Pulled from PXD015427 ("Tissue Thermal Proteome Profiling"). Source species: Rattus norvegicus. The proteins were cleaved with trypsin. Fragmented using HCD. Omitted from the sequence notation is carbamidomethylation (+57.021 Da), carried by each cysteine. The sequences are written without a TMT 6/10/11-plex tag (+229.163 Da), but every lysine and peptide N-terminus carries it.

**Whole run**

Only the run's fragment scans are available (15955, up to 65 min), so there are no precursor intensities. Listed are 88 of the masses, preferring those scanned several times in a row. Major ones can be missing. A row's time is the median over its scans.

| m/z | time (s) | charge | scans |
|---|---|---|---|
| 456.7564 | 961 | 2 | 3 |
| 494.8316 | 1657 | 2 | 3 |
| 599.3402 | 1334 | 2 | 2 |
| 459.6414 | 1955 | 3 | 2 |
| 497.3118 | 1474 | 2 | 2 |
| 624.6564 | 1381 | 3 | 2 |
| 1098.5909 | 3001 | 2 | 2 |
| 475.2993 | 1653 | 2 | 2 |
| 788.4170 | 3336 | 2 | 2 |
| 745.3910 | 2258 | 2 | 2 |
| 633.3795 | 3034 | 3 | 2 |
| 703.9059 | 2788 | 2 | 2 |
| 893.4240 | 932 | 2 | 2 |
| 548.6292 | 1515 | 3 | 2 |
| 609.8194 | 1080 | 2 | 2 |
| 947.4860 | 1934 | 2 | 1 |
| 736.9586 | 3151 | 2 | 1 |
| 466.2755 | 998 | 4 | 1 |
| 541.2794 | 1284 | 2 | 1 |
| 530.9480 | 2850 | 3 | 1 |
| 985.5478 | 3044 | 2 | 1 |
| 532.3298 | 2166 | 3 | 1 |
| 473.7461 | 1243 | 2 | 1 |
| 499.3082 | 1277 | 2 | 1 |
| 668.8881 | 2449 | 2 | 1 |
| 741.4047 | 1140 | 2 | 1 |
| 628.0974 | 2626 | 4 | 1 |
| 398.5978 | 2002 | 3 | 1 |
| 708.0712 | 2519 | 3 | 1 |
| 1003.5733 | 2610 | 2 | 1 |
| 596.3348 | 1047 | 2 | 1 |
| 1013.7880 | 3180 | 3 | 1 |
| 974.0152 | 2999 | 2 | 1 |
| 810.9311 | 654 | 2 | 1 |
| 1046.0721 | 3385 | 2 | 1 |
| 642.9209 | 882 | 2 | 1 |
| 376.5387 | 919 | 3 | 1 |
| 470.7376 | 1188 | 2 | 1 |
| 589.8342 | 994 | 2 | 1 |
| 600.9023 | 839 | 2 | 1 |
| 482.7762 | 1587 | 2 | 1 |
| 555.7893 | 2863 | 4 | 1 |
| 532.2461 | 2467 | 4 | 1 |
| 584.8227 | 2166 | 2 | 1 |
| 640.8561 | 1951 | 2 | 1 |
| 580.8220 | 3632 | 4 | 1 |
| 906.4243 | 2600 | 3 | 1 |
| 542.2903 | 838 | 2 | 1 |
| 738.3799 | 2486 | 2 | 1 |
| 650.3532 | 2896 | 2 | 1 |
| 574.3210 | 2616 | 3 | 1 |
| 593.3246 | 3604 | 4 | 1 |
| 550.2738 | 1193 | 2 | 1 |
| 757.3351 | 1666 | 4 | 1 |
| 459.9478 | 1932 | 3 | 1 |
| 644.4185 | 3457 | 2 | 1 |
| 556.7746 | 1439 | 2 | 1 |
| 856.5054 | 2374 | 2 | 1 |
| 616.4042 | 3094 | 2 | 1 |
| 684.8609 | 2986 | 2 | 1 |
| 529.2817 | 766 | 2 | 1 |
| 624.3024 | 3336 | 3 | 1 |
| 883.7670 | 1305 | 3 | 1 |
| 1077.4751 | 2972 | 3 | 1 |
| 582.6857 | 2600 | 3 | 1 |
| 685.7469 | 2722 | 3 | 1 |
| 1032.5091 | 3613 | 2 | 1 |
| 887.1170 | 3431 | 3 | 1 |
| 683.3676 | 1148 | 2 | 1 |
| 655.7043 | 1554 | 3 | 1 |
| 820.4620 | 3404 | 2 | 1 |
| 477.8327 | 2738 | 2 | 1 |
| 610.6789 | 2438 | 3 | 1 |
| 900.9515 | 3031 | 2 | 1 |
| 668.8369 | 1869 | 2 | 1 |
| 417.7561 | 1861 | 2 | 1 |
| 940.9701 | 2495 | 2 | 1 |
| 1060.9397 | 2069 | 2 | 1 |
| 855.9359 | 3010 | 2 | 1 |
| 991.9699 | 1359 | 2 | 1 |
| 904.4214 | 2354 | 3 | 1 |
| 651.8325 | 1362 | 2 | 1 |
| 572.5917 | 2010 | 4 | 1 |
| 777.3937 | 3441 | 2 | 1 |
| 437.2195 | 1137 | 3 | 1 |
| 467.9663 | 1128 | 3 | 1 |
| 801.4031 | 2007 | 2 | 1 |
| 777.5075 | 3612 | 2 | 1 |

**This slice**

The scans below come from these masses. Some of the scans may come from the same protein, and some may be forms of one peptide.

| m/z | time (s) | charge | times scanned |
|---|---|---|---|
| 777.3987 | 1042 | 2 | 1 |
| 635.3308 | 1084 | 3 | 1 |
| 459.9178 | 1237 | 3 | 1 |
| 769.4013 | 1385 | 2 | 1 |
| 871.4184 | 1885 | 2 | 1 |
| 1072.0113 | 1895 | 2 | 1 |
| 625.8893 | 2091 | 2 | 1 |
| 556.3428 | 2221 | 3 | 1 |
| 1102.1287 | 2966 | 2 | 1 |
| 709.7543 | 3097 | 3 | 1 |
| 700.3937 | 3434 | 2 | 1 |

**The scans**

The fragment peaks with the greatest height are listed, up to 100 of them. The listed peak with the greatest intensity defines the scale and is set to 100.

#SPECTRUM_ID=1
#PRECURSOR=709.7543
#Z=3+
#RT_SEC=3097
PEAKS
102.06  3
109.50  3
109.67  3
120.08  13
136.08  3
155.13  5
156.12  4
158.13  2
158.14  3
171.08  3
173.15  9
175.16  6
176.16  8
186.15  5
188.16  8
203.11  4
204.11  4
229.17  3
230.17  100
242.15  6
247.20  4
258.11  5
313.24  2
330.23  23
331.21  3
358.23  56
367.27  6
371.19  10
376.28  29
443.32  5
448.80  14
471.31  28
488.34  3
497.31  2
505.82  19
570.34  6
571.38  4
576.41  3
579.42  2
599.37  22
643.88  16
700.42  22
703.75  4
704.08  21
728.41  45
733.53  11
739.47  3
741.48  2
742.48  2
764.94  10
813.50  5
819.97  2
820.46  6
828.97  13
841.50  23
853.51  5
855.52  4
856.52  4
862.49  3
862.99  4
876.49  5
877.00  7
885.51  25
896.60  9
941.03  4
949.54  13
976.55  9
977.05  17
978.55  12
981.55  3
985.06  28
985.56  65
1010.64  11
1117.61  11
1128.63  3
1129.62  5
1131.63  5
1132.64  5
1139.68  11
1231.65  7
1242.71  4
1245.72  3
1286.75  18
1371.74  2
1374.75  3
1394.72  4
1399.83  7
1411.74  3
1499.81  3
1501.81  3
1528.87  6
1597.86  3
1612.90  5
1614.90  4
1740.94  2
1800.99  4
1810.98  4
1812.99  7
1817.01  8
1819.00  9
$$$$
Candidate: QLQEIFENYKK (prob. 0.99)
Peak assignments:
immonium E	102.06
immonium F	120.08
immonium Y	136.08
intact tag	230.17
LQ internal	242.15
QE internal	258.11
a1	330.23
b1	358.23
y2++	367.27
LQE internal	371.19
y1	376.28
a2	443.32
y3++	448.80
b2	471.31
y4-NH3++	497.31
y4++	505.82
y5++	570.34
a3	571.38
b3	599.37
y6++	643.88
y7++	700.42
parent-H2O+++	703.75
parent-NH3+++	704.08
b4	728.41
y2	733.53
y8++	764.94
a5	813.50
y9-H2O++	819.97
y9-NH3++	820.46
y9++	828.97
b5	841.50
b10++	876.49
y10-NH3++	877.00
y10++	885.51
y3	896.60
y4	1010.64
b7	1117.61
y5	1139.68
b8	1231.65
y6	1286.75
b9	1394.72
y7	1399.83
y8	1528.87

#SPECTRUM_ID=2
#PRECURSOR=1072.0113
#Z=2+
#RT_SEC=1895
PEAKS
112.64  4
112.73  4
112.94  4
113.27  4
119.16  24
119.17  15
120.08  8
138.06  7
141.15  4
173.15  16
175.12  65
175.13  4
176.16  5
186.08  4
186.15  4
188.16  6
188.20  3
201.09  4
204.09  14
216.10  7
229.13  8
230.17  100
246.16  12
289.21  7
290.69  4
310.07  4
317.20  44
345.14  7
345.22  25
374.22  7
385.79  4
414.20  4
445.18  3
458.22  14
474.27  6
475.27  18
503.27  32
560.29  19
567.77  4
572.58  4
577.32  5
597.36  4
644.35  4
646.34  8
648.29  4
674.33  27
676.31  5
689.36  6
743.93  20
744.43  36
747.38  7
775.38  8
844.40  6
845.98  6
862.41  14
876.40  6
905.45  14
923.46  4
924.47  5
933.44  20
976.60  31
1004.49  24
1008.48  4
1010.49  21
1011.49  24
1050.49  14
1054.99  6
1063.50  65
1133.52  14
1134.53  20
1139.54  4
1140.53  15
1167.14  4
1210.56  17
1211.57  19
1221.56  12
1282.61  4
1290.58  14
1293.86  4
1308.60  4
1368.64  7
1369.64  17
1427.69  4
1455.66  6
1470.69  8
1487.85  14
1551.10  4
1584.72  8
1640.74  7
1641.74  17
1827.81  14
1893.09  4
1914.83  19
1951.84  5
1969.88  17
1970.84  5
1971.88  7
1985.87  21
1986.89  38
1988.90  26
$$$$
Candidate: SGEGNTSAAESSFSQEVAR (prob. 0.99)
Peak assignments:
immonium F	120.08
y1	175.12
AE internal	201.09
NT internal	216.10
y2-NH3	229.13
intact tag	230.17
y2	246.16
a1	289.21
b1	317.20
SQE internal	345.14
y3	345.22
b2	374.22
y4	474.27
a3	475.27
b3	503.27
b4	560.29
a5	646.34
b5	674.33
y13-NH3++	676.31
y6	689.36
a6	747.38
b6	775.38
b7-H2O	844.40
b7	862.41
y17-H2O++	876.40
y8-H2O	905.45
y8	923.46
b8	933.44
b9	1004.49
y9	1010.49
y9 M+1	1011.49
parent-NH3++	1063.50
b10	1133.52
b10 M+1	1134.53
y10	1139.54
y11	1210.56
y11 M+1	1211.57
b12-NH3	1290.58
y13	1368.64
y16	1640.74

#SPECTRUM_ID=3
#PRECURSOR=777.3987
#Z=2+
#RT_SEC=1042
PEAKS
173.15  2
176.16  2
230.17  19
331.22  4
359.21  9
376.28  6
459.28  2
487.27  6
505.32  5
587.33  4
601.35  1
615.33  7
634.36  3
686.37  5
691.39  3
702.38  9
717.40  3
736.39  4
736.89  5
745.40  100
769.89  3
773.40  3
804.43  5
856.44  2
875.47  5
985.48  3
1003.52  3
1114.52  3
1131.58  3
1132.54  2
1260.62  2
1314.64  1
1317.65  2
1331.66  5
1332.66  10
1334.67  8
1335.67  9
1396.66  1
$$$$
Candidate: EQQASM[+15.9949]EEK (prob. 0.99)
Peak assignments:
intact tag	230.17
a1	331.22
b1	359.21
y1	376.28
a2	459.28
b2	487.27
y2	505.32
a3	587.33
b3	615.33
y3	634.36
b4	686.37
y4-CH4SO	717.40
parent-CH4SO++	745.40
b5	773.40
y5-CH4SO	804.43
b6-CH4SO	856.44
y6-CH4SO	875.47
b7-CH4SO	985.48
y7-CH4SO	1003.52
b8-CH4SO	1114.52
y8-CH4SO	1131.58

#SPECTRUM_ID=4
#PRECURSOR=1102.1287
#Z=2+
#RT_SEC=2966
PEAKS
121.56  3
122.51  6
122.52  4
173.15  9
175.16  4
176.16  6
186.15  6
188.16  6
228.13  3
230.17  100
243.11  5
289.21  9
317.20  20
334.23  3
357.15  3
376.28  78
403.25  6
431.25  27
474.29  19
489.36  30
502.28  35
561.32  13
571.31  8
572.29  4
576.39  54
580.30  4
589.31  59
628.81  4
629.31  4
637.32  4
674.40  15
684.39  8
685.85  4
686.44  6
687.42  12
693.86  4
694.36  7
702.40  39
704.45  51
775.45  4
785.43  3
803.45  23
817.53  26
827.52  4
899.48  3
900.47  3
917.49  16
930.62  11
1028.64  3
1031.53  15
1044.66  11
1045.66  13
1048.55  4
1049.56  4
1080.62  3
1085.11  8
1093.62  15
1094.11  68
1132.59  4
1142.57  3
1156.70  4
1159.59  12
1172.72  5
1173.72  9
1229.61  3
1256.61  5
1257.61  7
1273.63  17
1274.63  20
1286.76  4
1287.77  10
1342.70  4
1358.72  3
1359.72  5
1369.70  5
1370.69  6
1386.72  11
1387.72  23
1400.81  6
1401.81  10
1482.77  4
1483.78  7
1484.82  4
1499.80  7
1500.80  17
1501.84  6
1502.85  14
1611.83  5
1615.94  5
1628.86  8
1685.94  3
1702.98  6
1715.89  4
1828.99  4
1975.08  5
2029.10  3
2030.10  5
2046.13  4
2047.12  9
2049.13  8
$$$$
Candidate: SNASLTNNQNLIQSLK (prob. 0.99)
Peak assignments:
NL internal	228.13
intact tag	230.17
NQ internal	243.11
a1	289.21
b1	317.20
NNQ internal	357.15
y1	376.28
a2	403.25
b2	431.25
a3	474.29
y2	489.36
b3	502.28
a4	561.32
b4-H2O	571.31
b4-NH3	572.29
y3	576.39
b4	589.31
a5	674.40
b5-H2O	684.39
y4-H2O	686.44
y4-NH3	687.42
b5	702.40
y4	704.45
a6	775.45
b6-H2O	785.43
b6	803.45
y5	817.53
b7-H2O	899.48
b7	917.49
y6	930.62
b8	1031.53
y7	1044.66
y7 M+1	1045.66
b9-NH3	1142.57
b9	1159.59
y8	1172.72
b10-NH3	1256.61
b10-NH3 M+1	1257.61
b10	1273.63
b10 M+1	1274.63
y9	1286.76
a11	1358.72
a11 M+1	1359.72
b11-NH3	1369.70
b11-NH3 M+1	1370.69
b11	1386.72
y10	1400.81
y10 M+1	1401.81
b12-NH3	1482.77
b12-NH3 M+1	1483.78
y11-NH3	1484.82
b12	1499.80
y11	1501.84

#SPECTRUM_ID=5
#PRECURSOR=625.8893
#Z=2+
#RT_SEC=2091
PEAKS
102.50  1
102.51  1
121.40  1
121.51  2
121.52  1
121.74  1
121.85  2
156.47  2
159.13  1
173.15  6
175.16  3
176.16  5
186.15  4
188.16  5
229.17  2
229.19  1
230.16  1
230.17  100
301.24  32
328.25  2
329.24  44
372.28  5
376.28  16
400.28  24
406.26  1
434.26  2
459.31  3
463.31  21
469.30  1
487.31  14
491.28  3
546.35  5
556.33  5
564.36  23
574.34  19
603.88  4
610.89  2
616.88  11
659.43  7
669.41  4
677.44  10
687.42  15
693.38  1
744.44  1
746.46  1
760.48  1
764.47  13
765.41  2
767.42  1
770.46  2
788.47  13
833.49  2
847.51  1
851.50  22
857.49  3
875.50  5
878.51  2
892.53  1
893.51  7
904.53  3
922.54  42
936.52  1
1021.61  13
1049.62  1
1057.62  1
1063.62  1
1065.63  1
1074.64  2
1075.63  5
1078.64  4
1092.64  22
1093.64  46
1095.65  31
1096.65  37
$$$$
Candidate: VASSLTSK (prob. 0.99)
Peak assignments:
intact tag	230.17
a1	301.24
b1	329.24
a2	372.28
y1	376.28
b2	400.28
a3	459.31
y2	463.31
b3-H2O	469.30
b3	487.31
y3-H2O	546.35
b4-H2O	556.33
y3	564.36
b4	574.34
parent-H2O++	616.88
y4-H2O	659.43
b5-H2O	669.41
y4	677.44
b5	687.42
y5-H2O	746.46
a6	760.48
y5	764.47
b6-H2O	770.46
b6	788.47
y6-H2O	833.49
a7	847.51
y6	851.50
b7-H2O	857.49
b7	875.50
y7-H2O	904.53
y7	922.54

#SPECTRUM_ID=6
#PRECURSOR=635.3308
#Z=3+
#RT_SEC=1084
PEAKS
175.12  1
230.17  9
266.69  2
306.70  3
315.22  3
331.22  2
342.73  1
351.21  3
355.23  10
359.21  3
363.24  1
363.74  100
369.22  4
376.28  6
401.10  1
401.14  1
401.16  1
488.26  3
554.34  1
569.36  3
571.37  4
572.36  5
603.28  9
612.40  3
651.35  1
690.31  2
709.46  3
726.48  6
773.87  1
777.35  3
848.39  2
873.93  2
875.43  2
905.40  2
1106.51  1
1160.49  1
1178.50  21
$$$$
Candidate: EEDSSAGTGDPPRK (prob. 0.99)
Peak assignments:
intact tag	230.17
y2++	266.69
y3-NH3++	306.70
y3++	315.22
a1	331.22
PPR internal	351.21
y4-NH3++	355.23
b1	359.21
y4++	363.74
y1	376.28
b2	488.26
b3	603.28
y3-NH3	612.40
y11++	651.35
b4	690.31
y4-NH3	709.46
y4	726.48
b5	777.35
b6	848.39
b7	905.40
b10-H2O	1160.49
b10	1178.50

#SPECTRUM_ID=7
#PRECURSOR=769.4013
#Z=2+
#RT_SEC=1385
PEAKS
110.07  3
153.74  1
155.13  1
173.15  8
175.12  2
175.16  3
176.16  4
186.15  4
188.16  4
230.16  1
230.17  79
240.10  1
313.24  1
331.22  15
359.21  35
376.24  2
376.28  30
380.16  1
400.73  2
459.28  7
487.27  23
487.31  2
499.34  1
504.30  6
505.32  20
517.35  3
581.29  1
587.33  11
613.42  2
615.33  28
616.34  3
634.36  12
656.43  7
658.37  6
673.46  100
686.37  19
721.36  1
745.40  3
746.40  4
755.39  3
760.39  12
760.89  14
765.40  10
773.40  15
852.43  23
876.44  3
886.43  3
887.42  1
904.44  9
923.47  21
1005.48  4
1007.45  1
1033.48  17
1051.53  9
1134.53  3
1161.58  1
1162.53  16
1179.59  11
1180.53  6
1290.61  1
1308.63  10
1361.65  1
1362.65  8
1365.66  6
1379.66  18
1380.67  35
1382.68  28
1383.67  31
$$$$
Compared with scan 3, the neutral mass is about 15.99 Da lighter. The peaks in common include that scan's b1, b2, b3, b4, b5, y1, y2 and y3.
Candidate: EQQASMEEK (prob. 0.99)
Peak assignments:
intact tag	230.17
a1	331.22
b1	359.21
y1	376.28
a2	459.28
b2	487.27
y2-H2O	487.31
y2	505.32
y8-H2O++	581.29
a3	587.33
b3	615.33
y3	634.36
a4	658.37
b4	686.37
a5	745.40
b5-H2O	755.39
parent-H2O++	760.39
parent-NH3++	760.89
y4	765.40
b5	773.40
y5	852.43
a6	876.44
b6-H2O	886.43
b6-NH3	887.42
b6	904.44
y6	923.47
a7	1005.48
b7	1033.48
y7	1051.53
a8	1134.53
y8-H2O	1161.58
b8	1162.53
y8	1179.59

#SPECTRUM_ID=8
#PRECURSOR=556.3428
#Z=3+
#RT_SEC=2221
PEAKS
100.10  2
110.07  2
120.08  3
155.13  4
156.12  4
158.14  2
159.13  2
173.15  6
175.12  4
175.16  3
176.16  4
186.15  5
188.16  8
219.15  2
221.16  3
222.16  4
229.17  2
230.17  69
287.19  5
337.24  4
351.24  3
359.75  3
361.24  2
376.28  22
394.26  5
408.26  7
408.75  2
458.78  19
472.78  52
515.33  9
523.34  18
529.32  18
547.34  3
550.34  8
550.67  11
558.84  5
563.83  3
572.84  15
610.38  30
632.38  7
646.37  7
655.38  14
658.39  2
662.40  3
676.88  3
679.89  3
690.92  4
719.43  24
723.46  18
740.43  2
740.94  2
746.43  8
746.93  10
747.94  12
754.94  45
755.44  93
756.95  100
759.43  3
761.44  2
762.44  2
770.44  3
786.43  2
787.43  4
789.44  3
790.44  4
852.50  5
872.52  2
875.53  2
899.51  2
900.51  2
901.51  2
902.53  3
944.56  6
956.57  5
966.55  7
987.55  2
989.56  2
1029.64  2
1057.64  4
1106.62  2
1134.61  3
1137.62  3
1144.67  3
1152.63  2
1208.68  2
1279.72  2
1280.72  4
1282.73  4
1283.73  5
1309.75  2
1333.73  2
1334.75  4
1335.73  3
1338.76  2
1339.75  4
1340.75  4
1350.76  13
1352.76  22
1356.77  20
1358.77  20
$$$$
Candidate: GGKNELSFK (prob. 0.99)
Peak assignments:
immonium F	120.08
intact tag	230.17
b1	287.19
b3++	351.24
y1	376.28
b4++	408.26
b5++	472.78
y2	523.34
b6++	529.32
parent-H2O+++	550.34
parent-NH3+++	550.67
b7-H2O++	563.83
b7++	572.84
y3	610.38
b8++	646.37
y7++	662.40
y8++	690.92
y4	723.46
y5	852.50
b5	944.56
y6	966.55
a6	1029.64
b6	1057.64
b7	1144.67

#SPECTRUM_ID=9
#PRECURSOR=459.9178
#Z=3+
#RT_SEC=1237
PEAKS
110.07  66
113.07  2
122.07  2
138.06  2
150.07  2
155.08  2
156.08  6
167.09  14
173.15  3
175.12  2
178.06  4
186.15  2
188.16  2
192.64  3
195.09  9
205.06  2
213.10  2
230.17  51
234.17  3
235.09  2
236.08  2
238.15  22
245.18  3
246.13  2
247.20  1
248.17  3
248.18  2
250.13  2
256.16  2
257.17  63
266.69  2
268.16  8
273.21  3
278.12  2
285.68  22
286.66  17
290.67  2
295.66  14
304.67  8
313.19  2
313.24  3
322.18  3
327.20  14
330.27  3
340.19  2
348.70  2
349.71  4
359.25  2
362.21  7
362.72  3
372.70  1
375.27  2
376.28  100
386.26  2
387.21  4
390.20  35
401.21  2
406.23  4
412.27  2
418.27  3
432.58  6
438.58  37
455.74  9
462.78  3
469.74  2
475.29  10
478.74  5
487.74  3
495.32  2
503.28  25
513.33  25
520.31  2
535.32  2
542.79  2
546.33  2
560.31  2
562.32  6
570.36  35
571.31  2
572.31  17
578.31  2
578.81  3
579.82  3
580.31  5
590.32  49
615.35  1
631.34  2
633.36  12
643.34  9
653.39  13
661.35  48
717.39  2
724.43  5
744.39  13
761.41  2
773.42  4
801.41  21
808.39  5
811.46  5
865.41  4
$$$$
Candidate: CISAM[+15.9949]GHK (prob. 0.99)
Peak assignments:
immonium H	110.07
GH-CO internal	167.09
GH internal	195.09
intact tag	230.17
y2++	257.17
y3++	285.68
y1-NH3	359.25
a1	362.21
y1	376.28
b1	390.20
parent-CH4SO+++	438.58
a2	475.29
y2-H2O	495.32
b2	503.28
y2	513.33
a3	562.32
y3	570.36
b3-H2O	572.31
b3	590.32
a4	633.36
b4-H2O	643.34
y4-CH4SO	653.39
b4	661.35
y4	717.39
y5-CH4SO	724.43
b5-CH4SO	744.39
b6-CH4SO	801.41
b5	808.39
y6-CH4SO	811.46
b6	865.41

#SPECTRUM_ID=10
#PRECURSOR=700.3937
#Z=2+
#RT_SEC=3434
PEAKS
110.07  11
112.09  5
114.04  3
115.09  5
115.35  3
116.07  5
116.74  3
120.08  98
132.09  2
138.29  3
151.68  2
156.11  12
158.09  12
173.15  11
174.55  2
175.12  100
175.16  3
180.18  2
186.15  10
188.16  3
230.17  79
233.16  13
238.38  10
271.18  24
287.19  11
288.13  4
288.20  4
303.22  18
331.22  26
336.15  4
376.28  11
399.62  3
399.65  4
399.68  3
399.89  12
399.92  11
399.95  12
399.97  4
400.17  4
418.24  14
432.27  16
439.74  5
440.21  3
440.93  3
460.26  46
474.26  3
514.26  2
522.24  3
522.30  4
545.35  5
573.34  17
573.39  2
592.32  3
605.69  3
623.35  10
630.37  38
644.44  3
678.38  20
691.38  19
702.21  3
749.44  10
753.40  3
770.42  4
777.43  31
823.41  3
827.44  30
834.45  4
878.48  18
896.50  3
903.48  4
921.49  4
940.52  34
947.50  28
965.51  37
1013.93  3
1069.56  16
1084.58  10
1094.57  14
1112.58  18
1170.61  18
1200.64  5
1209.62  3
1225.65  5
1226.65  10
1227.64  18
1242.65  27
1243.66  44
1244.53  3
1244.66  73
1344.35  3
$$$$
Candidate: TELGFTSFIR (prob. 0.99)
Peak assignments:
immonium R-NH3	112.09
immonium F	120.08
y1-NH3	158.09
y1	175.12
intact tag	230.17
y2-NH3	271.18
y2	288.20
a1	303.22
b1	331.22
FTS internal	336.15
y3-NH3	418.24
a2	432.27
b2	460.26
y4	522.30
a3	545.35
b3	573.34
y5	623.35
b4	630.37
parent-H2O++	691.38
a5	749.44
y6	770.42
b5	777.43
y7	827.44
b6	878.48
y8	940.52
b7-H2O	947.50
b7	965.51
y9	1069.56
a8	1084.58
b8-H2O	1094.57
b8	1112.58

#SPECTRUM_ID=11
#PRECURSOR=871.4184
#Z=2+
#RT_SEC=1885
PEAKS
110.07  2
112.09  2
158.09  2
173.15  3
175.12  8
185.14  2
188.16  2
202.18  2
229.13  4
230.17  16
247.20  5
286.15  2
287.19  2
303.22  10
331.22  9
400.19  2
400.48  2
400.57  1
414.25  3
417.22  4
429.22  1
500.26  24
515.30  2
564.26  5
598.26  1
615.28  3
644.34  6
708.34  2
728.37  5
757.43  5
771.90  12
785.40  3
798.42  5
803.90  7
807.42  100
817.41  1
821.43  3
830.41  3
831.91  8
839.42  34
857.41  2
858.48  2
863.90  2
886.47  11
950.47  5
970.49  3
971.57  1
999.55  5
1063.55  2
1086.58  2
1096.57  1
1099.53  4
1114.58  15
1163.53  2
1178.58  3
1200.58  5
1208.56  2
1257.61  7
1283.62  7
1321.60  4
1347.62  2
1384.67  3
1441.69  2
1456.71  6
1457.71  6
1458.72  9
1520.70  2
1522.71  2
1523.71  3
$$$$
Candidate: TM[+15.9949]TELEIDM[+15.9949]NQR (prob. 0.90)
Peak assignments:
immonium R-NH3	112.09
y1-NH3	158.09
y1	175.12
intact tag	230.17
y2-NH3	286.15
a1	303.22
b1	331.22
y3-NH3	400.19
b2-CH4SO	414.25
y3	417.22
y4-CH4SO	500.26
b3-CH4SO	515.30
y4	564.26
y5-CH4SO	615.28
b4-CH4SO	644.34
b4	708.34
y6-CH4SO	728.37
b5-CH4SO	757.43
b5	821.43
parent-CH4SO++	839.42
y7-CH4SO	857.41
b6-CH4SO	886.47
b6	950.47
y8-CH4SO	970.49
b7-CH4SO	999.55
b7	1063.55
y9-CH4SO	1099.53
b8-CH4SO	1114.58
y9	1163.53
b8	1178.58
y10-CH4SO	1200.58
y11-CH4SO	1347.62

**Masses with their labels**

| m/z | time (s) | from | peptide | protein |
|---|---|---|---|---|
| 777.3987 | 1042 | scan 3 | EQQASM[+15.9949]EEK | Tpr |
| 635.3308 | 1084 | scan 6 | EEDSSAGTGDPPRK | Usp5 |
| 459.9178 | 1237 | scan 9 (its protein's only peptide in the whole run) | CISAM[+15.9949]GHK | Lpxn (rests on one peptide) |
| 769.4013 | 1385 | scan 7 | EQQASMEEK | Tpr |
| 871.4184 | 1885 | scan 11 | TM[+15.9949]TELEIDM[+15.9949]NQR | Usp5 |
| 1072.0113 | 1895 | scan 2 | SGEGNTSAAESSFSQEVAR | Tpr |
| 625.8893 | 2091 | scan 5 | VASSLTSK | Fyb1 |
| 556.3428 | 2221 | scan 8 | GGKNELSFK | Fyb1 |
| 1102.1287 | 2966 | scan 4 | SNASLTNNQNLIQSLK | Tpr |
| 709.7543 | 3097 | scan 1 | QLQEIFENYKK | Tpr |
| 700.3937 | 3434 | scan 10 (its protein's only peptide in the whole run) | TELGFTSFIR | Pdia5 (rests on one peptide) |

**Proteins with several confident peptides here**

- Scans 1, 2, 3, 4 and 7: 4 peptides of Nucleoprotein TPR (Tpr, F1MA98). These scans cover residues 266-274, 674-684, 1385-1400 and 2034-2052 of its 2360 residues.
- Scans 5 and 8: 2 peptides of FYN-binding protein 1 (Fyb1, D3ZIE4). These scans cover residues 523-531 and 760-767 of its 830 residues.
- Scans 6 and 11: 2 peptides of Ubiquitin carboxyl-terminal hydrolase (Usp5, A6ILL7). These scans cover residues 81-94 and 292-303 of its 858 residues.